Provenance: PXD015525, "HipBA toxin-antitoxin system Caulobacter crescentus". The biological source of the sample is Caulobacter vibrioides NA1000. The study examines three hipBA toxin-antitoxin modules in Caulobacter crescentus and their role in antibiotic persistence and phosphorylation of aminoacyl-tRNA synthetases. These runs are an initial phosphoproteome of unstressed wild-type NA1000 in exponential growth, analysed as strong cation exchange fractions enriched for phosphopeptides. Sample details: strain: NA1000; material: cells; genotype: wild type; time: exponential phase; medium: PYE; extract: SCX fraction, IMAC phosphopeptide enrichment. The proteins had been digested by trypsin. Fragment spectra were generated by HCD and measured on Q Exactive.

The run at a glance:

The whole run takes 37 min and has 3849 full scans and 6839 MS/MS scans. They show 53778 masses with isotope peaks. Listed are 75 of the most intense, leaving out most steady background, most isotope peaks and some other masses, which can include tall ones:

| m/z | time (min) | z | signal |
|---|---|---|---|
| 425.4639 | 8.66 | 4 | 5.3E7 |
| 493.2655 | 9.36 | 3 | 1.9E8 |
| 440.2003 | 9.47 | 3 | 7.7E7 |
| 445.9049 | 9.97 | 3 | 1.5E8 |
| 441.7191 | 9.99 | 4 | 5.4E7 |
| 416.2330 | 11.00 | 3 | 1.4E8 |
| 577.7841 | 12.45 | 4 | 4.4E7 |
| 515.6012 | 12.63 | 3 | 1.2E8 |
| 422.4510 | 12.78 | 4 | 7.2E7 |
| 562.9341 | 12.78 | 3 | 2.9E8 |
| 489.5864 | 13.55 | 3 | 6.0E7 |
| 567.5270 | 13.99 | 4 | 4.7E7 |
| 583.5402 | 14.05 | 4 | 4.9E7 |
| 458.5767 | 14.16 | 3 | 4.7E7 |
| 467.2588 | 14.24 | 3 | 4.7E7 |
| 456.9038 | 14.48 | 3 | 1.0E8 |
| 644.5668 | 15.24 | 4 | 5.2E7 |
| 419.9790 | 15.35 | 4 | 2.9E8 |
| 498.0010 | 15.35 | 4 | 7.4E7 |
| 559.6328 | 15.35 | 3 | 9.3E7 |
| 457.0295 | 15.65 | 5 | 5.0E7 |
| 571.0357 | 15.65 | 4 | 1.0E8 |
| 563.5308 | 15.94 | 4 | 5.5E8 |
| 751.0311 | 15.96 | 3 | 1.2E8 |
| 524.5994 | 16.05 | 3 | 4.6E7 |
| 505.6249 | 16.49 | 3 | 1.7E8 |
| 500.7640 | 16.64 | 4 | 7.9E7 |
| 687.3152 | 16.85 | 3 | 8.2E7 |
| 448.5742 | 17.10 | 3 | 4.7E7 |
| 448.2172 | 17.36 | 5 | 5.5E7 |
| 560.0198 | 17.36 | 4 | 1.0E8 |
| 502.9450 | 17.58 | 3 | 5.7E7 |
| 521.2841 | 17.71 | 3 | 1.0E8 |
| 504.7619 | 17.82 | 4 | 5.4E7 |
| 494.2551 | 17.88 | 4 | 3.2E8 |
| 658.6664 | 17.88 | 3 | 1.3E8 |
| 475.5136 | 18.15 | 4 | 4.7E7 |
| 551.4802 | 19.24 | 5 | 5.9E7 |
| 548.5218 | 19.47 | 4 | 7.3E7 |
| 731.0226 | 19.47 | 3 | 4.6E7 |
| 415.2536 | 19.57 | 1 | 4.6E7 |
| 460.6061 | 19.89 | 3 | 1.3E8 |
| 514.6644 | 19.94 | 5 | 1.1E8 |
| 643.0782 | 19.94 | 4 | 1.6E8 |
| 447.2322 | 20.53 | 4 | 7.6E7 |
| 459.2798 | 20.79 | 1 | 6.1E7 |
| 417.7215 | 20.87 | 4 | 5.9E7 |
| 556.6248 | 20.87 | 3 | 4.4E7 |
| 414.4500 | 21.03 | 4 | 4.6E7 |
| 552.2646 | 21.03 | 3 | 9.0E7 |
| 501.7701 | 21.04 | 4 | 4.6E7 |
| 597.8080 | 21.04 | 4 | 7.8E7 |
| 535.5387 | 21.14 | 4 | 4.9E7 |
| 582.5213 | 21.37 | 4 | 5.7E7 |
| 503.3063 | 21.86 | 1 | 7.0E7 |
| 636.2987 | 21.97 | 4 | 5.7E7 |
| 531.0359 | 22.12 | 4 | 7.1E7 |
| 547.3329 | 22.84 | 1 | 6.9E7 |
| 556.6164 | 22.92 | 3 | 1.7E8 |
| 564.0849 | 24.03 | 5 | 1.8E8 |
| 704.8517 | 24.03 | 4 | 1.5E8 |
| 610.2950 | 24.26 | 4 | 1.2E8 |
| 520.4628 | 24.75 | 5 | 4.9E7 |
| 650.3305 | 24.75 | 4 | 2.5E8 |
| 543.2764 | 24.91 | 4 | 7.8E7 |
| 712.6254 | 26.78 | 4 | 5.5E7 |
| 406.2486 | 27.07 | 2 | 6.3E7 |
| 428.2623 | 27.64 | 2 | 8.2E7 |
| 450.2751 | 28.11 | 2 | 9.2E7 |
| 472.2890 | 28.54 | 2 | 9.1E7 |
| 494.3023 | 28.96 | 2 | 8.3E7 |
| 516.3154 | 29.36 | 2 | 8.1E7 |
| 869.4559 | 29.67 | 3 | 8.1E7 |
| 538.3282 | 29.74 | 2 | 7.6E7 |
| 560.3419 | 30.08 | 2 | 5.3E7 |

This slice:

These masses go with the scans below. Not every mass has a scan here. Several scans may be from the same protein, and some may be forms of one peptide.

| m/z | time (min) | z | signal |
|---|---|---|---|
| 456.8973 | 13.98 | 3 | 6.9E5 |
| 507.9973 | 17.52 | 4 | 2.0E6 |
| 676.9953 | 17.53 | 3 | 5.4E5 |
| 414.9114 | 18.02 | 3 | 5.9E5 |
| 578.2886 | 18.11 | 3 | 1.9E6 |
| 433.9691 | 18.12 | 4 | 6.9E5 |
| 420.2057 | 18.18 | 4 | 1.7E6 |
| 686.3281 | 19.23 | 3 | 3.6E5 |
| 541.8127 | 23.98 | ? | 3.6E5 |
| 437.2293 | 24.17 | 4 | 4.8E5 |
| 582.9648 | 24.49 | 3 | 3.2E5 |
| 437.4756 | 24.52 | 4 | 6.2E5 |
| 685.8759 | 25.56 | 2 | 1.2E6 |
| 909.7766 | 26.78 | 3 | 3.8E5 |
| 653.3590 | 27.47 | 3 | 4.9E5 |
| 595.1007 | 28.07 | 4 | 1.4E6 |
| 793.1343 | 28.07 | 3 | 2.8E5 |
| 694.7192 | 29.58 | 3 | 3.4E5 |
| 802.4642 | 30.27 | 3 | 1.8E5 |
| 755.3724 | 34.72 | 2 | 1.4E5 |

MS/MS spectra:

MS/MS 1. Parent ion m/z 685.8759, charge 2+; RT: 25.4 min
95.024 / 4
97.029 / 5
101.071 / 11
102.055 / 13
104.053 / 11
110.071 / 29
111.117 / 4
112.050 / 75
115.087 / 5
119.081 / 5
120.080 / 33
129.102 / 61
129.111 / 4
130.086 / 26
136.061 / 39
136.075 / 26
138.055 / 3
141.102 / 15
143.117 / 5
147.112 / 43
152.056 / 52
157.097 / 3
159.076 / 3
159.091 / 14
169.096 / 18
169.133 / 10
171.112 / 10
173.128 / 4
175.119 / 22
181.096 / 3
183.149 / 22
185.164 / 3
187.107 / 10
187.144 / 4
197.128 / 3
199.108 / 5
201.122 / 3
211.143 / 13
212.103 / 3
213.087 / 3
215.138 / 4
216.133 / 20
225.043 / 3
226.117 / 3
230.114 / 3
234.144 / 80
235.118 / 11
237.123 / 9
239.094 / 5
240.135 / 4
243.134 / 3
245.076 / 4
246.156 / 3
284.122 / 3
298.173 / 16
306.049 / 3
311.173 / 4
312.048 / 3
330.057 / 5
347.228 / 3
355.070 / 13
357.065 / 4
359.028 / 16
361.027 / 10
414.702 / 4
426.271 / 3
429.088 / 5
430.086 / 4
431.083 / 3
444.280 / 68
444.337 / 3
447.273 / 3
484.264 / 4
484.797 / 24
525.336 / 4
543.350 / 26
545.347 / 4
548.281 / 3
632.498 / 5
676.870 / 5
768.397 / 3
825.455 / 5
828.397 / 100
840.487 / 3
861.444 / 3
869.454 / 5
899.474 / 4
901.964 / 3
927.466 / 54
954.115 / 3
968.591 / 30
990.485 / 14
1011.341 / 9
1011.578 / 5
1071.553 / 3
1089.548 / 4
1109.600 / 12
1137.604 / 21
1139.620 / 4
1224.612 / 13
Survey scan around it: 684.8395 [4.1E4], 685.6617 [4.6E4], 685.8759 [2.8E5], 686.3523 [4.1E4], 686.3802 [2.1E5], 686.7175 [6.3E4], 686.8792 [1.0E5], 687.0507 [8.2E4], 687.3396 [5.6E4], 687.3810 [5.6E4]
Peptide call: no peptide assigned

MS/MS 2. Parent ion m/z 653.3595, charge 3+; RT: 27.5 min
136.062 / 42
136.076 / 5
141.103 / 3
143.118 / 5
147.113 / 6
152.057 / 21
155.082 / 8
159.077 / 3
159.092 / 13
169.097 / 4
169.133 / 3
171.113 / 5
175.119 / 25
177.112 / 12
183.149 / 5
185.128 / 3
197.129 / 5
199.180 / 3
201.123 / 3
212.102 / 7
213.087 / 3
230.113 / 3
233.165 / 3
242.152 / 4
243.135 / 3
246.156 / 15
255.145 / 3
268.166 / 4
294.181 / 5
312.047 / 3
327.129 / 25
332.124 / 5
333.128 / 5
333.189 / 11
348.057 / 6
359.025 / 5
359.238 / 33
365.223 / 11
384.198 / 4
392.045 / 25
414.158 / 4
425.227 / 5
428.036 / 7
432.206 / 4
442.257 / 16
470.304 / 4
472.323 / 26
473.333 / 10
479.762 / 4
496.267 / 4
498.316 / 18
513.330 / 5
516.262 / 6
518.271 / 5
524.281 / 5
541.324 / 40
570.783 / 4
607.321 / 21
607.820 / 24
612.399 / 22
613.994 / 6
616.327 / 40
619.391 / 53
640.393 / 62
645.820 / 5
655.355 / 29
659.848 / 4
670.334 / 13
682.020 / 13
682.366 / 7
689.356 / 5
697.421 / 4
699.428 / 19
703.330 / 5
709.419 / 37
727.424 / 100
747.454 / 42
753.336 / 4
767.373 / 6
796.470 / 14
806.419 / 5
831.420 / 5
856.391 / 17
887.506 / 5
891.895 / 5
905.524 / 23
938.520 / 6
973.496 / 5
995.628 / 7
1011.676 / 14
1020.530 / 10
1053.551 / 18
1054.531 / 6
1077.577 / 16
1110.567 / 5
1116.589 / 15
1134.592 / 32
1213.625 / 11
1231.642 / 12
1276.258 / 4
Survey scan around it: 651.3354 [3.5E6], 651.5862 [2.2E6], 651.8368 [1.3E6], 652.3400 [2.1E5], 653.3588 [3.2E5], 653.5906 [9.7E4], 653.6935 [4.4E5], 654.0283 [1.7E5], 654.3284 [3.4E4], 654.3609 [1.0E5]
Peptide call: RWVVVSPGGDGTQFLLAR - almost certain, 99%
Source protein: Glyoxalase family protein (CCNA_02101, A0A0H3C868)
Interpreted peaks:
ion	m/z
b6	727.424
b5	640.393
y5	619.391
y6	747.454
y12++	616.327
b4	541.324
b6-H2O	709.419
y3	359.238
y11	1134.592
y4	472.323
PGGD internal	327.129
y1	175.119
y12-NH3++	607.820
y8	905.524
a5	612.399
y12-H2O++	607.321
a6	699.428
b10	1053.551
b3	442.257
y10	1077.577
y11-H2O	1116.589
y2	246.156
b13++	670.334
W immonium	159.092
y12	1231.642
y12-H2O	1213.625
PG internal	155.082
PGG internal	212.102
b9	938.520
a4	513.330
y8-H2O	887.506
b11	1110.567
b10-H2O++	518.271
b3-NH3	425.227
y13++	659.848
GT internal	159.077
LA internal	185.128
TQ internal	230.113

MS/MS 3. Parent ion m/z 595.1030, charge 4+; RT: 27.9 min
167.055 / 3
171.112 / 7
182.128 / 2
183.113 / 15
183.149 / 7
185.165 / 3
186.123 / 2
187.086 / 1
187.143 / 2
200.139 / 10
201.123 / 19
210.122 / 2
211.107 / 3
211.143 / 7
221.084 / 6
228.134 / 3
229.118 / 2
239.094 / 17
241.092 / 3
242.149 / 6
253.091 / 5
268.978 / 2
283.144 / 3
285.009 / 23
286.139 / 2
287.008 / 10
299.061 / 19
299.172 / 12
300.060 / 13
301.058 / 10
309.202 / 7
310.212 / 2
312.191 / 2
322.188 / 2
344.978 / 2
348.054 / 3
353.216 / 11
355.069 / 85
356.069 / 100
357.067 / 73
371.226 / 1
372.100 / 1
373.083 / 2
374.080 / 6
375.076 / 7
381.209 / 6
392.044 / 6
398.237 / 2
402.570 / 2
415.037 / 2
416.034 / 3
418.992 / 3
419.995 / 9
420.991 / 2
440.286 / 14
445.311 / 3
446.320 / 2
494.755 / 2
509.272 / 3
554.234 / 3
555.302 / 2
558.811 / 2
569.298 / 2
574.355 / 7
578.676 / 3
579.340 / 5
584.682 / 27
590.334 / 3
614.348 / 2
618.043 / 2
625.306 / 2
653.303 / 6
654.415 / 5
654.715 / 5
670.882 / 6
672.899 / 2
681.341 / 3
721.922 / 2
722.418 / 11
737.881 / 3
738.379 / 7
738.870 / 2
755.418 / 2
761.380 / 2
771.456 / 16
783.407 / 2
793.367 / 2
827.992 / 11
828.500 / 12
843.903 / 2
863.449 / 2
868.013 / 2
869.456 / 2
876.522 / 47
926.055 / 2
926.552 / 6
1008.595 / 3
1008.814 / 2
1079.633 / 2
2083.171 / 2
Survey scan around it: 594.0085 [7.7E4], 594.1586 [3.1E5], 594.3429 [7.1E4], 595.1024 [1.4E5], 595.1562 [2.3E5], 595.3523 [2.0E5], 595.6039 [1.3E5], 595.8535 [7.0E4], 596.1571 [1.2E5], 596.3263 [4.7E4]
Peptide call: EVGLQVPLVVRLEGTNVELGKK - highly likely, 90%
Source protein: Succinate--CoA ligase [ADP-forming] subunit beta (sucC, B8GYZ1)
Interpreted peaks:
ion	m/z
y16++	876.522
y16+++	584.682
a2	201.123
y14++	771.456
y15++ iso1	828.500
y15++	827.992
y5	574.355
b4-H2O	381.209
y4	445.311
b2-H2O	211.107
b5-H2O	509.272
y13++	721.922
y16-NH3++	868.013
y17++	926.055
b3	286.139
b2	229.118

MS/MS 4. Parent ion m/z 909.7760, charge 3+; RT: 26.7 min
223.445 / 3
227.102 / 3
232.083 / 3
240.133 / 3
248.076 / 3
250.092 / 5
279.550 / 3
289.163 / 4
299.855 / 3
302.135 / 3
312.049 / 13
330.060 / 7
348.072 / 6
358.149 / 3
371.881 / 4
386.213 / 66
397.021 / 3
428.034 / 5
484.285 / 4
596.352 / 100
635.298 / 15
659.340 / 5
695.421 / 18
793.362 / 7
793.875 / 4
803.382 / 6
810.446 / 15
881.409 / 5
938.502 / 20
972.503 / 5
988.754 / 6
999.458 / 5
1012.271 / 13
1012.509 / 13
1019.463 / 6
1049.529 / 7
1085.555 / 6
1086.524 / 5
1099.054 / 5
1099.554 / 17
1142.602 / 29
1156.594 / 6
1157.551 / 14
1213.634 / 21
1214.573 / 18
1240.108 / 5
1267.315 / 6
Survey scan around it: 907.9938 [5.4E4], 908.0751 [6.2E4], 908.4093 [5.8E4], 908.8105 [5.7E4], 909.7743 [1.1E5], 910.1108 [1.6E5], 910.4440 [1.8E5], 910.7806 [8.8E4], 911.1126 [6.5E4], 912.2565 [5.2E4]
Peptide call: SPMYRPAPDAAGWNAGFQDVPLPGGR - almost certain, 99%
Source protein: Penicillin-binding protein (CCNA_02190, A0A0H3CA22)
Interpreted peaks:
ion	m/z
y6	596.352
y4	386.213
y11	1142.602
y12	1213.634
y9	938.502
b12	1214.573
y7	695.421
y8	810.446
b5	635.298
b11	1157.551
b15++	793.362
b7	803.382
y10	1085.555
b10	1086.524
y3	289.163
GWN internal	358.149

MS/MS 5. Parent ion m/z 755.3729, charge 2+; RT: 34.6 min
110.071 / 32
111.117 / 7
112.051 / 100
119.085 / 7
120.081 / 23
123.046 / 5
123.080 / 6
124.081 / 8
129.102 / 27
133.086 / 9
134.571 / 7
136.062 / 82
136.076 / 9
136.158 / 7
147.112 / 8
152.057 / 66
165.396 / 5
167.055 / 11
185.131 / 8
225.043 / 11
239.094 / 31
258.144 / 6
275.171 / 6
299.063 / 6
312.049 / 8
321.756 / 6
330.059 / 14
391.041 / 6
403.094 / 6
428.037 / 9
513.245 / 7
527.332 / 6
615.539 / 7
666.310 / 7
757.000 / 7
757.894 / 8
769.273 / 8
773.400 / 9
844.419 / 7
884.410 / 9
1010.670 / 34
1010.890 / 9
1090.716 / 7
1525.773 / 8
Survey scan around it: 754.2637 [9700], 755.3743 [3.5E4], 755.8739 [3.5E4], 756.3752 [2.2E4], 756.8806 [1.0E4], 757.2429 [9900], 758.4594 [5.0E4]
Peptide call: (fo)-LFHSLFAFEDQK - about even, 45%; else LFHS(fo)LFAFEDQK - less likely, 5%; else anything else - about even, 50%
Same sequence; the site is what is uncertain.
Source protein: enoyl-CoA hydratase (CCNA_00006, A0A0H3C490), if the peptide is right
Interpreted peaks, taking the likeliest candidate:
ion	m/z
H immonium	110.071
y1-H2O	129.102
F immonium	120.081
y7	884.410
b6	773.400
y1	147.112
b4	513.245
y5	666.310
b7	844.419
y2	275.171
y2-NH3	258.144

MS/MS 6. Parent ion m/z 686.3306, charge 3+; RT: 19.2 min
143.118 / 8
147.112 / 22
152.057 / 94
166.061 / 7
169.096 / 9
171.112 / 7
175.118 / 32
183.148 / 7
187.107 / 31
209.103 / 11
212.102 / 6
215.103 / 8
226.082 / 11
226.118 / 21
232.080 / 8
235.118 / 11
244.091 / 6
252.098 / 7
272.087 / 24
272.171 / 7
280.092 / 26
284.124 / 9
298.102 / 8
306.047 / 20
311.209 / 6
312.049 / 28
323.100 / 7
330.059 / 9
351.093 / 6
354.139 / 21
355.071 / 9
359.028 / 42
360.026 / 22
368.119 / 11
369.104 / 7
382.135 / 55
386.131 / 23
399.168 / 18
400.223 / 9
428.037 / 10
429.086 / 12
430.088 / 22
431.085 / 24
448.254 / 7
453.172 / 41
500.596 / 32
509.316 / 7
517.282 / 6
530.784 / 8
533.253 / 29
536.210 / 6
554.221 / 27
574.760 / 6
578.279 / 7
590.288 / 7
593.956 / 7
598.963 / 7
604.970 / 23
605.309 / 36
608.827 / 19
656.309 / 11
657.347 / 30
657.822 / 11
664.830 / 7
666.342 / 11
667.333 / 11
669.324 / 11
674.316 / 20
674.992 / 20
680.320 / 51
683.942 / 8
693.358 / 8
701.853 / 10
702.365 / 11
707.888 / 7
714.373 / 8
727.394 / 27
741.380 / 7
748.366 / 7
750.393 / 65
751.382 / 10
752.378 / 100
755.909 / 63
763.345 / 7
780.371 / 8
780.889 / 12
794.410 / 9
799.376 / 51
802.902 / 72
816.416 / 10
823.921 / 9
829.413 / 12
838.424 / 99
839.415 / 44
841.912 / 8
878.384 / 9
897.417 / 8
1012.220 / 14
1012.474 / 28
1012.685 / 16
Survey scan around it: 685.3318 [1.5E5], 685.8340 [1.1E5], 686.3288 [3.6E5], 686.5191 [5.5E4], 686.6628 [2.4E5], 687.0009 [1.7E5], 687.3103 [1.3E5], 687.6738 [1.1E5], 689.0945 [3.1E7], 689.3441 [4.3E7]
Peptide call: (fo)-TDHATPNLPSRDFETTAR - less likely, 35%; else anything else - more likely than not, 65%
Source protein: Bleomycin resistance protein (CCNA_02873, A0A0H3CA71), if the peptide is right
Interpreted peaks:
ion	m/z
y13++	752.378
y15++	838.424
y14++	802.902
b3	382.135
prec-H2O+++	680.320
b4	453.172
y16+++ iso1	605.309
y1	175.118
y9-NH3++	533.253
b5	554.221
y16+++	604.970
a3	354.139
y15-H2O++	829.413
b16-H2O++	897.417
y4	448.254
y10++	590.288
b5-H2O	536.210

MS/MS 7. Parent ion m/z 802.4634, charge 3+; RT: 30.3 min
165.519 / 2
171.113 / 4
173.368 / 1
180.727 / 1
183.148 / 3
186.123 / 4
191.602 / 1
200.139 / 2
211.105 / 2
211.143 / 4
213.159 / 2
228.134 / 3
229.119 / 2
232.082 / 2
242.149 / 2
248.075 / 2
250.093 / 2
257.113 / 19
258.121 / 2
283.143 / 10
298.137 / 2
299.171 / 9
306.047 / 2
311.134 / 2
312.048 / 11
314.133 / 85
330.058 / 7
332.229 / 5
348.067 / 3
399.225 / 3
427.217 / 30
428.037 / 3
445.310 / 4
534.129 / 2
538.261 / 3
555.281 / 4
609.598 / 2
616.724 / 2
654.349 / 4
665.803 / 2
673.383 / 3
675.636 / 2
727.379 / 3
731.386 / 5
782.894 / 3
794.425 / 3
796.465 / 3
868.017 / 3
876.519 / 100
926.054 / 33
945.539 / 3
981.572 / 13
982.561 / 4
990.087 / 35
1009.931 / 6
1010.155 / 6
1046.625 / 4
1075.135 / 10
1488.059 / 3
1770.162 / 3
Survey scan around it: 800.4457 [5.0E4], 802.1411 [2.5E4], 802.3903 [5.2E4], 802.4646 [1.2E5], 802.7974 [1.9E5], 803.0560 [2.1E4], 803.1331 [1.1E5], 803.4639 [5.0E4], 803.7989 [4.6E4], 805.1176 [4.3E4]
Peptide call: (fo)-EVGLQVPLVVRLEGTNVELGKK - about even, 40%; else anything else - about even, 60%
Source protein: Succinate--CoA ligase [ADP-forming] subunit beta (sucC, B8GYZ1), if the peptide is right
Interpreted peaks:
ion	m/z
y16++	876.519
b3	314.133
y18++	990.087
y17++	926.054
b4	427.217
b2	257.113
y18-NH3++	981.572
y20++	1075.135
GLQ internal	299.171
y3	332.229
y4	445.310
b5	555.281
y19++	1046.625
GL internal	171.113
b6	654.349
PL internal	211.143
GK internal	186.123
y9	945.539
QV internal	228.134
prec-H2O+++	796.465
a4	399.225
PL-CO internal	183.148
LQ internal	242.149
a2	229.119
QV-CO internal	200.139
LV internal	213.159

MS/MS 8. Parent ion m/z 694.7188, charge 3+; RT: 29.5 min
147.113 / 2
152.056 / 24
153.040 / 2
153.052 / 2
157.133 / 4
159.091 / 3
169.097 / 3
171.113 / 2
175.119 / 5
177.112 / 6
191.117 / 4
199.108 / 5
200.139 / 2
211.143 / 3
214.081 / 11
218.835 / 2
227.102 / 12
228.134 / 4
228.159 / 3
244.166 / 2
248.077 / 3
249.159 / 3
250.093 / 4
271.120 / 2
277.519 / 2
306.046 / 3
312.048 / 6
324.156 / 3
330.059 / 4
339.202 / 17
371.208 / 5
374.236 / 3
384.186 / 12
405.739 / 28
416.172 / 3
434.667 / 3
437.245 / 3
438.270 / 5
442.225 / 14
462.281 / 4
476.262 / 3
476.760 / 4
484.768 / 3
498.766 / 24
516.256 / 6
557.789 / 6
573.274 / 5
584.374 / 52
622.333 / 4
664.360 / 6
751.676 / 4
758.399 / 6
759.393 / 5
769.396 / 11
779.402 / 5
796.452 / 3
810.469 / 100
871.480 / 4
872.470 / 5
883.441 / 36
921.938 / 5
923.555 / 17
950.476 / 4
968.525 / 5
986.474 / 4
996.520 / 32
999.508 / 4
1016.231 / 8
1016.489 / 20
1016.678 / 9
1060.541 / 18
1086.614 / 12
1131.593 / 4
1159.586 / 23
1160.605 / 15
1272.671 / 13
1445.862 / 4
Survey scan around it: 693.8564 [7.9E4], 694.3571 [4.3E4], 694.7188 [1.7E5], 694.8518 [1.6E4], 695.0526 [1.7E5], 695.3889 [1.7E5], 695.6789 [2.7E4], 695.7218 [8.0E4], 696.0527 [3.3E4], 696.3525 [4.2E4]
Peptide call: MRLDGPVNLYLPEPLQVK - almost certain, 99%
Source protein: Penicillin-binding protein (CCNA_02190, A0A0H3CA22)
Interpreted peaks:
ion	m/z
y7	810.469
y5	584.374
b8	883.441
b9	996.520
y7++	405.739
b9++	498.766
b10	1159.586
y8	923.555
PLQ internal	339.202
b8++	442.225
b11	1272.671
PE internal	227.102
y9	1086.614
b7	769.396
b4	516.256
PEPLQV internal	664.360
b5	573.274
PE-CO internal	199.108
PLQV internal	438.270
b17++	968.525
a10	1131.593
NL internal	228.134
y8++	462.281
LP internal	211.143
PEP internal	324.156
y3	374.236
b2-NH3	271.120
y4++	244.166
NL-CO internal	200.139
y1	147.113

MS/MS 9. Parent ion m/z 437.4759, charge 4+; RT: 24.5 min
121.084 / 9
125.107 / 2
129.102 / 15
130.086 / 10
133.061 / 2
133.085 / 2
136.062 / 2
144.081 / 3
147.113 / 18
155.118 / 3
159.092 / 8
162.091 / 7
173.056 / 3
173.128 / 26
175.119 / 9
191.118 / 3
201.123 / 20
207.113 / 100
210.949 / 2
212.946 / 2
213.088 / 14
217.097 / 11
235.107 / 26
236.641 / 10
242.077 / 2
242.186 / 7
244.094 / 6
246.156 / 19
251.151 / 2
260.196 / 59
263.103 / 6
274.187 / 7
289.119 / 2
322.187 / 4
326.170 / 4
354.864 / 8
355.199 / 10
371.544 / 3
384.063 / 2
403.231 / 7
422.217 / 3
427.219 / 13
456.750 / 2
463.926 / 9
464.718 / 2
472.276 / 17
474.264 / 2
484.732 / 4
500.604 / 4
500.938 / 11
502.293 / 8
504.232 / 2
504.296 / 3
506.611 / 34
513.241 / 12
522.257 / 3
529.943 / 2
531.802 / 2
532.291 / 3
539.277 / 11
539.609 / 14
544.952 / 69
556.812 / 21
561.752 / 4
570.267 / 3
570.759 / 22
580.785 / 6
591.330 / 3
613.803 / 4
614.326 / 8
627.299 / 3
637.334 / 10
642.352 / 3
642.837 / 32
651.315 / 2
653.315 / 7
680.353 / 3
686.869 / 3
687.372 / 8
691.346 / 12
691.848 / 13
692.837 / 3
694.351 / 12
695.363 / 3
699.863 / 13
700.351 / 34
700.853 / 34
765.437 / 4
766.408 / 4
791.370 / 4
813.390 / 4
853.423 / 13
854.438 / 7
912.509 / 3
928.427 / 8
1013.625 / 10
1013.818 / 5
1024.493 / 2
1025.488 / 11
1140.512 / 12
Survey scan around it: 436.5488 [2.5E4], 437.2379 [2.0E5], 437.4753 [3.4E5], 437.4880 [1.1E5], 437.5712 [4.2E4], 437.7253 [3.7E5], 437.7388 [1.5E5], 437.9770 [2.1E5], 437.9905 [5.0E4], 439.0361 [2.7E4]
Peptide call: LSFDGN(deam)SLFRHPDIK - almost certain, 99%
Source protein: Succinate--CoA ligase [ADP-forming] subunit beta (sucC, B8GYZ1)
Interpreted peaks:
ion	m/z
y2	260.196
y12++ iso1	700.853
y12++	700.351
y11++	642.837
a2	173.128
y9++	556.812
b2	201.123
y1	147.113
y4	472.276
y1-H2O	129.102
y12-H2O++ iso1	691.848
y12-H2O++	691.346
y1-NH3	130.086
y4++	236.641
y10++	614.326
y2-H2O	242.186
PDI internal	326.170
y6	765.437
y9+++	371.544
y8-H2O++	504.296
y7	912.509
y7++	456.750

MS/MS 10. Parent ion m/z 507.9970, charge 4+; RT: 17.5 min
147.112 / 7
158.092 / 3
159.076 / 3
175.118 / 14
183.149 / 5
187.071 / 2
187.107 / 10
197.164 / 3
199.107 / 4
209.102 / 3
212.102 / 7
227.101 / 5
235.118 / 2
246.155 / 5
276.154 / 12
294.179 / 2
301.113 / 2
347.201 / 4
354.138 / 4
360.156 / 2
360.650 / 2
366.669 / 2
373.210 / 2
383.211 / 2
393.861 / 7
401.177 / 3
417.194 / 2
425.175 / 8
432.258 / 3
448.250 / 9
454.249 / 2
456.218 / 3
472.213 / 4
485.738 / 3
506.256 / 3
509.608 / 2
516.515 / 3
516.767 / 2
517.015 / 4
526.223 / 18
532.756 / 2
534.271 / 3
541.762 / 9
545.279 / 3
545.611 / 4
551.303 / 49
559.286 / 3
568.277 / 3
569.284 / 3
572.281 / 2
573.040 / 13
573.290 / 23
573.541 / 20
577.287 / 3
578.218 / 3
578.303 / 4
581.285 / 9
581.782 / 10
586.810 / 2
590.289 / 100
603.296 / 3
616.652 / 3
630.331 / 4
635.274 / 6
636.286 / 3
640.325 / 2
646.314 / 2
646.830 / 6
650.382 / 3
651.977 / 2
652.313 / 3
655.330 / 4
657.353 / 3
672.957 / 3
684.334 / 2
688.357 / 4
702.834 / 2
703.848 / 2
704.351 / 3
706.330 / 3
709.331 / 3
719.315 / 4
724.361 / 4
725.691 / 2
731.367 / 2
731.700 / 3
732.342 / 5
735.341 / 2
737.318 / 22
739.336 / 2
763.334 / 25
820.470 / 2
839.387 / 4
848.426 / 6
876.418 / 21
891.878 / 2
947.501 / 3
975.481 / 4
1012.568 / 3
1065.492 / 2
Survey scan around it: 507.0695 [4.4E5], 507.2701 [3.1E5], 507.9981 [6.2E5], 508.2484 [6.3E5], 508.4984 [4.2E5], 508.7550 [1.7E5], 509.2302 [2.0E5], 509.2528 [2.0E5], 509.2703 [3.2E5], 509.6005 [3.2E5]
Peptide call: TDHATPNLPSRDFETTAR - almost certain, 99%
Source protein: Bleomycin resistance protein (CCNA_02873, A0A0H3CA71)
Interpreted peaks:
ion	m/z
y10++	590.289
b7	737.318
b5	526.223
y1	175.118
y10-H2O++ iso1	581.782
y9++	541.762
y4	448.250
y10-H2O++	581.285
b4	425.175
y10+++	393.861
PN internal	212.102
y11++	646.830
y2	246.155
b3	354.138
y7	839.387
y6	724.361
y3	347.201
TP internal	199.107
b7-H2O	719.315
y12++ iso1	704.351
HA internal	209.102
y1-NH3	158.092
PSRD internal	456.218
y5	577.287
y15+++	559.286
b8-NH3++	417.194
y12++	703.848
y9-NH3	1065.492
b7-NH3++	360.650
y9-H2O++	532.756
b7-H2O++	360.156

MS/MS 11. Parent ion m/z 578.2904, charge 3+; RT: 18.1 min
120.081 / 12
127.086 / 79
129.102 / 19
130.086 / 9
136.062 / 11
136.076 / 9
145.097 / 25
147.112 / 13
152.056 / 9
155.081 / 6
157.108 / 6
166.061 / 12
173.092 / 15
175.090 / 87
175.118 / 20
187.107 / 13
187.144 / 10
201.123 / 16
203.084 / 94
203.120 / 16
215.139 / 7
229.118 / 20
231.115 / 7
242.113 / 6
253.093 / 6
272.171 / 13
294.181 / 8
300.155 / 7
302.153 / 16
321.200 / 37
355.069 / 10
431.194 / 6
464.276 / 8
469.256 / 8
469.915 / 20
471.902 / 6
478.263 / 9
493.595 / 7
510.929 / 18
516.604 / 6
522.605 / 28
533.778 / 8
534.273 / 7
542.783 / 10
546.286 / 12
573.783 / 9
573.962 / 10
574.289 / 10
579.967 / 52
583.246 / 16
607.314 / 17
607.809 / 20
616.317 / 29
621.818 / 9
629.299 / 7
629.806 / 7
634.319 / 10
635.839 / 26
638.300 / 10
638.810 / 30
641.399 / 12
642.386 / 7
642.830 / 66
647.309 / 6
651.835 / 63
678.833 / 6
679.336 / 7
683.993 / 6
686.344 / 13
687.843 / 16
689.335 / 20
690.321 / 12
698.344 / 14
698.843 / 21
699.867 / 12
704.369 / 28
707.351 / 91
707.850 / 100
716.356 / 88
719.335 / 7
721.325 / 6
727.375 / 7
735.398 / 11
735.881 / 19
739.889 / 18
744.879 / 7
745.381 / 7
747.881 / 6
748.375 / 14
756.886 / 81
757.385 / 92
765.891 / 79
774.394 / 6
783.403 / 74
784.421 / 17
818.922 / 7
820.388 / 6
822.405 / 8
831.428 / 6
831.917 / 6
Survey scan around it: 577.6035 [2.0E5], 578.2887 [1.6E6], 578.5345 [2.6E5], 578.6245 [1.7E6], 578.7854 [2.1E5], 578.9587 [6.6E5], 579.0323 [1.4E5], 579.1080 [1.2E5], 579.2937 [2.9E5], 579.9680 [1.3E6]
Peptide call: AMVEAFEQADGRRPR - almost certain, 99%
Source protein: Methylmalonyl-CoA mutase (CCNA_02459, A0A0H3C9U4)
Interpreted peaks:
ion	m/z
y12-H2O++ iso1	707.850
b2	203.084
y13-H2O++ iso1	757.385
y12-H2O++	707.351
y12++	716.356
a2	175.090
y13-H2O++	756.886
y13++	765.891
y11-H2O++	642.830
y11++	651.835
y5++	321.200
y10++	616.317
y1	175.118
VE internal	229.118
y10-NH3++	607.809
y13+++	510.929
y10-H2O++	607.314
MV-CO internal	203.120
VE-CO internal	201.123
b3	302.153
y2	272.171
y5	641.399
F immonium	120.081
y9++	542.783
y8++	478.263
y8-H2O++	469.256
y14-H2O++	822.405
y9-H2O++	533.778
VEA internal	300.155
y9-NH3++	534.273
MV internal	231.115
b4	431.194
y1-H2O	157.108

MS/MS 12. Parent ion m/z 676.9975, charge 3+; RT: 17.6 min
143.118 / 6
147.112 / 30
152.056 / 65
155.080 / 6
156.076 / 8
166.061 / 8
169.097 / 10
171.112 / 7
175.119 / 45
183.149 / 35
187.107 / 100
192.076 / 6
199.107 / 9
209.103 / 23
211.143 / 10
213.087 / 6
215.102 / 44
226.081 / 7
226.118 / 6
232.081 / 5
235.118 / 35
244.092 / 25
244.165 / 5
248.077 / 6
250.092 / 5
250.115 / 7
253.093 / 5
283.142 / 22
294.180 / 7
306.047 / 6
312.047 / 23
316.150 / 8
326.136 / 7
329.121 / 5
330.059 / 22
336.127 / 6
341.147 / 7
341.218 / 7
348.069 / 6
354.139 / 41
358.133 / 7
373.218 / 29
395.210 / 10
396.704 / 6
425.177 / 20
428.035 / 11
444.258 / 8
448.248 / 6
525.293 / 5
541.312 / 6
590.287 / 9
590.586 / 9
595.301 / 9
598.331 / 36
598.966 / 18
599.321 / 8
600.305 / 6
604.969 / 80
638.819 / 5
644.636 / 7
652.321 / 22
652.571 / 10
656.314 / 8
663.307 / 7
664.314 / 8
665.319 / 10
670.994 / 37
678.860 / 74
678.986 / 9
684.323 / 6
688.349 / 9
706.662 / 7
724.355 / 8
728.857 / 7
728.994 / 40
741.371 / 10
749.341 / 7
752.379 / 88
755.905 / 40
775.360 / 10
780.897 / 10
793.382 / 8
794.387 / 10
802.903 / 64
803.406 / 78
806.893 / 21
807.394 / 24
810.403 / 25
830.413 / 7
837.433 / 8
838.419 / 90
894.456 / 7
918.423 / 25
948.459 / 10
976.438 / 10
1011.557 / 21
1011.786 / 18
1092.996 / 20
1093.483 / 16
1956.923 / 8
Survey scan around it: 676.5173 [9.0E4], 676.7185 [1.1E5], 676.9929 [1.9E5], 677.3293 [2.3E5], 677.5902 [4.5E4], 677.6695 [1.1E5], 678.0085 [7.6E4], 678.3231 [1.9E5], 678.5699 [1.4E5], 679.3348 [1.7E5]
The same neutral mass as scan 10, at another charge and at about the same time. Recurring here: that scan's b3, b4, y1, y4, y6 and y10++.
Peptide call: TDHATPNLPSRDFETTAR - highly likely, 90%
Source protein: Bleomycin resistance protein (CCNA_02873, A0A0H3CA71)
Interpreted peaks:
ion	m/z
y15++	838.419
y13++	752.379
y16+++	604.969
y14++ iso1	803.406
y14++	802.903
y1	175.119
b3	354.139
prec-H2O+++	670.994
b4	425.177
y14-NH3++	794.387
y10++	590.287
y6	724.355
b3-H2O	336.127
y4	448.248

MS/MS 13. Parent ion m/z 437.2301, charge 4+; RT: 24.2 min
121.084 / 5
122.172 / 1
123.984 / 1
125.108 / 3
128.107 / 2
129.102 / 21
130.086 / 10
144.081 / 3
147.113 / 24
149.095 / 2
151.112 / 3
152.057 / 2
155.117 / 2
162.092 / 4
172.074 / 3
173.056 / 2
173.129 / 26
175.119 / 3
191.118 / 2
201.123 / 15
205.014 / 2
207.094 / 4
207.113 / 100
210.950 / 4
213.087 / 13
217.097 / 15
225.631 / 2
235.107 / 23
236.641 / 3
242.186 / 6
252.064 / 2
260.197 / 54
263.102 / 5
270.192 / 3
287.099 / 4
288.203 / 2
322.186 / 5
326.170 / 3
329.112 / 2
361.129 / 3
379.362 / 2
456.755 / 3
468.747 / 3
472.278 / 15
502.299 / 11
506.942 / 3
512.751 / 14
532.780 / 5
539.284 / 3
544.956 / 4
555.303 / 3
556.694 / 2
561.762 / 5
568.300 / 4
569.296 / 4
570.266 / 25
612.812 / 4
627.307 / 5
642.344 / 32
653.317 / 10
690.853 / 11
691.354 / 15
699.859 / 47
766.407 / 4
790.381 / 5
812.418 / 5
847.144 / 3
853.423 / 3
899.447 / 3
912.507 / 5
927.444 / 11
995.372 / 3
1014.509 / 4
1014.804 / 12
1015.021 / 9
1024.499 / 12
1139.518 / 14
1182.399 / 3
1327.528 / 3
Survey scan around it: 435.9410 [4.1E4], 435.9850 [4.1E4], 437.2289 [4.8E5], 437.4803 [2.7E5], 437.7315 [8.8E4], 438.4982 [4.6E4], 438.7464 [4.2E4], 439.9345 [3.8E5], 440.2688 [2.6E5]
Relative to scan 9, the neutral mass is about 0.98 Da lighter. The peaks in common include scan 9's b2, y1, y2, y4, y4++, y7 and y7++. Moved by the same mass, divided by the ion's charge: that scan's y11++ to 642.344, y12++ to 699.859.
Peptide call: LSFDGNSLFRHPDIK - almost certain, 99%
Source protein: Succinate--CoA ligase [ADP-forming] subunit beta (sucC, B8GYZ1)
Interpreted peaks:
ion	m/z
y2	260.197
y12++	699.859
y11++	642.344
a2	173.129
y1	147.113
y1-H2O	129.102
y4	472.278
b2	201.123
y12-NH3++	691.354
y12-H2O++	690.853
y1-NH3	130.086
y2-H2O	242.186
y7	912.507
b10++	569.296
DGN internal	287.099
y4++	236.641
y7++	456.755
PDI internal	326.170

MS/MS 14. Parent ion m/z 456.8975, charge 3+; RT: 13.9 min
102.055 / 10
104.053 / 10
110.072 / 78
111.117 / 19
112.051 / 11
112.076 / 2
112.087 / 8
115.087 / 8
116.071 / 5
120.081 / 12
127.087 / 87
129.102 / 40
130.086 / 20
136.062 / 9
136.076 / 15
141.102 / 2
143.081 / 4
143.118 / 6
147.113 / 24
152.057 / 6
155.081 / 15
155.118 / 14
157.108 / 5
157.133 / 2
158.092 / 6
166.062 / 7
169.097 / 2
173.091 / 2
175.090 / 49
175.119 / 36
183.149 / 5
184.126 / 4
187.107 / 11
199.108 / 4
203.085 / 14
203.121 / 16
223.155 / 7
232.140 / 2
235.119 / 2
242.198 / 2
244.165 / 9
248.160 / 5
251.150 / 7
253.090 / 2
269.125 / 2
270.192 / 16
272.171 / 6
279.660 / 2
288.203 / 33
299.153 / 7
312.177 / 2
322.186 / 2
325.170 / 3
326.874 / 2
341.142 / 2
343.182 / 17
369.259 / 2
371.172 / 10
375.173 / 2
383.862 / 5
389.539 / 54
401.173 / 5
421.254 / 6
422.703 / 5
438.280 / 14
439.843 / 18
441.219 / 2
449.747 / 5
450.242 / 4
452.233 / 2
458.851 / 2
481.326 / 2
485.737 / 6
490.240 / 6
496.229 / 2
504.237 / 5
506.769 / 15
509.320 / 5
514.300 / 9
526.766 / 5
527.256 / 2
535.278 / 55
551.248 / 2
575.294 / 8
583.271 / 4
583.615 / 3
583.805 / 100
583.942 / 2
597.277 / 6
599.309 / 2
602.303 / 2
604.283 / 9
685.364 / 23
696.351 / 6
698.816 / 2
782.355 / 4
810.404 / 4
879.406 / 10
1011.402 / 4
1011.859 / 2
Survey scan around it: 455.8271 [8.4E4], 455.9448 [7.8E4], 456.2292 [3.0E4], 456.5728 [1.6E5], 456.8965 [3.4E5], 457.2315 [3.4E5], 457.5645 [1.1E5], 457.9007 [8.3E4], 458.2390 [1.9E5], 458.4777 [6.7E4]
Peptide call: AMPGNGGNRPELR - almost certain, 99%
Source protein: tRNA-specific 2-thiouridylase MnmA (mnmA, P58074)
Interpreted peaks:
ion	m/z
y11++	583.805
y10++	535.278
y11+++	389.539
a2	175.090
y1	175.119
y2	288.203
y2-H2O	270.192
y9++	506.769
b2	203.085
M immonium	104.053
E immonium	102.055
y4	514.300
R-NH3 immonium	112.087
y11-NH3++	575.294
y1-NH3	158.092
y8++	449.747
y10-NH3++	526.766
y1-H2O	157.108
PGN internal	269.125

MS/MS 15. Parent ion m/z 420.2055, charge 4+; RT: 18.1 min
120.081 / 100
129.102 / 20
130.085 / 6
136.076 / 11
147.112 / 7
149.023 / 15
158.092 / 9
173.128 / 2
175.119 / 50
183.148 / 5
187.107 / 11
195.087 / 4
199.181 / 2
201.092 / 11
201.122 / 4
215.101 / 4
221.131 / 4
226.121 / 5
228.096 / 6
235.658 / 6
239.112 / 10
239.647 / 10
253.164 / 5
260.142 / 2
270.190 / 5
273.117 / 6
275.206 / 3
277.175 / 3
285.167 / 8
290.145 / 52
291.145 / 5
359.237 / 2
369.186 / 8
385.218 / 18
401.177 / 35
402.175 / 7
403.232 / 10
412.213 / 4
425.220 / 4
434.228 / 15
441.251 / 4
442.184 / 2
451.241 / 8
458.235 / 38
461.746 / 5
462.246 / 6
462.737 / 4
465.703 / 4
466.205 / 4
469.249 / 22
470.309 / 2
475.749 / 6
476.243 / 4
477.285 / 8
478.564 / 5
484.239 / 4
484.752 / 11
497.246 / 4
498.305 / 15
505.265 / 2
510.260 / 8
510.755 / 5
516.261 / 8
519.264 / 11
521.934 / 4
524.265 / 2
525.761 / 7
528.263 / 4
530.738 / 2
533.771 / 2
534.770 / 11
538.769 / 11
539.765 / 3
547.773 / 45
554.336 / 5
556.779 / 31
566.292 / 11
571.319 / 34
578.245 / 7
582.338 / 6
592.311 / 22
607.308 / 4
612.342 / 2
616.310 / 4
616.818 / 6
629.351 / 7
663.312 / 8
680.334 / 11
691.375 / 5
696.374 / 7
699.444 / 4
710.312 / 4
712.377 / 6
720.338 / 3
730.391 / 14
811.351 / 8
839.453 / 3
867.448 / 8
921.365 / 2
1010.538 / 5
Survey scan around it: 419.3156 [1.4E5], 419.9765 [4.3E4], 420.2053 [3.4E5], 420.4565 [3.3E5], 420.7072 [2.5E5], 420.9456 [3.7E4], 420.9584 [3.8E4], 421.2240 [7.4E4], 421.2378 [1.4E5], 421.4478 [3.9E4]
Peptide call: LRDLMTHTSGFEDR - almost certain, 99%
Source protein: Penicillin-binding protein (CCNA_02190, A0A0H3CA22)
Interpreted peaks:
ion	m/z
F immonium	120.081
y2	290.145
y1	175.119
b10-H2O++	547.773
y3-H2O	401.177
b10++	556.779
b3	385.218
b4	498.305
b7++	434.228
b6	730.391
y3-H2O++	201.092
b9-H2O++	519.264
b8++	484.752
TH internal	239.112
y1-NH3	158.092
b7	867.448
RDLM internal	516.261
y7	811.351
b5	629.351
b8-H2O++	475.749
y2-NH3	273.117
b6-H2O	712.377
b2	270.190
b2-NH3	253.164
b7-H2O++	425.220
y6	710.312
y8-H2O++ iso1	466.205
b9++	528.263
b8-NH3++	476.243
y8-H2O++	465.703
a7	839.453
a4	470.309

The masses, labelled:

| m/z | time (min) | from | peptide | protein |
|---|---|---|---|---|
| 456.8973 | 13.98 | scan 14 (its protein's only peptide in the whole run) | AMPGNGGNRPELR | mnmA (rests on one peptide) |
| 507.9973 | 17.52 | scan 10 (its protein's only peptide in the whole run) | TDHATPNLPSRDFETTAR | Bleomycin resistance protein (A0A0H3CA71) (rests on one peptide) |
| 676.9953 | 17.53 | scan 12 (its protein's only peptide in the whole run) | TDHATPNLPSRDFETTAR | Bleomycin resistance protein (A0A0H3CA71) (rests on one peptide) |
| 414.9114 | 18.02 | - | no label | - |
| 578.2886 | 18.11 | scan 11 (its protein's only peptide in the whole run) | AMVEAFEQADGRRPR | Methylmalonyl-CoA mutase (A0A0H3C9U4) (rests on one peptide) |
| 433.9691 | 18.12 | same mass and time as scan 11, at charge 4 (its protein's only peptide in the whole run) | AMVEAFEQADGRRPR | Methylmalonyl-CoA mutase (A0A0H3C9U4) (rests on one peptide) |
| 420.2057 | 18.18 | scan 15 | LRDLMTHTSGFEDR | Penicillin-binding protein (A0A0H3CA22) |
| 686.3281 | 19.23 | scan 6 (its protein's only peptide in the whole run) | (fo)-TDHATPNLPSRDFETTAR (only a guess) | Bleomycin resistance protein (A0A0H3CA71), if the peptide is right (rests on one peptide) |
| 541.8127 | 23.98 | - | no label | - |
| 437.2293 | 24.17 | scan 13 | LSFDGNSLFRHPDIK | sucC |
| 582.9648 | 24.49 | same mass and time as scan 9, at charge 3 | LSFDGN(deam)SLFRHPDIK | sucC |
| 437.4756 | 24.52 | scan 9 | LSFDGN(deam)SLFRHPDIK | sucC |
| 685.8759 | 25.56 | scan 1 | no label | - |
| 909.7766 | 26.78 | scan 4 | SPMYRPAPDAAGWNAGFQDVPLPGGR | Penicillin-binding protein (A0A0H3CA22) |
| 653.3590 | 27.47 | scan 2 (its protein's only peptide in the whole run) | RWVVVSPGGDGTQFLLAR | Glyoxalase family protein (A0A0H3C868) (rests on one peptide) |
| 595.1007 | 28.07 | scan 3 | EVGLQVPLVVRLEGTNVELGKK | sucC |
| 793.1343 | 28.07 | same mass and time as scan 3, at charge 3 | EVGLQVPLVVRLEGTNVELGKK | sucC |
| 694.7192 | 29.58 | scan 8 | MRLDGPVNLYLPEPLQVK | Penicillin-binding protein (A0A0H3CA22) |
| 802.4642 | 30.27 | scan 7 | (fo)-EVGLQVPLVVRLEGTNVELGKK (only a guess) | sucC, if the peptide is right |
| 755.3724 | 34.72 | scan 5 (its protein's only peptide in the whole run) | (fo)-LFHSLFAFEDQK (only a guess) | enoyl-CoA hydratase (A0A0H3C490), if the peptide is right (rests on one peptide) |

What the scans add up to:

- Scans 3, 9 and 13: 2 peptides of Succinate--CoA ligase [ADP-forming] subunit beta (sucC, B8GYZ1). These scans cover residues 226-240 and 348-369 of its 399 residues. Scan 7 may belong here too.
- Scans 4, 8 and 15: 3 peptides of Penicillin-binding protein (CCNA_02190, A0A0H3CA22). These scans cover residues 176-193, 203-216 and 378-403 of its 712 residues.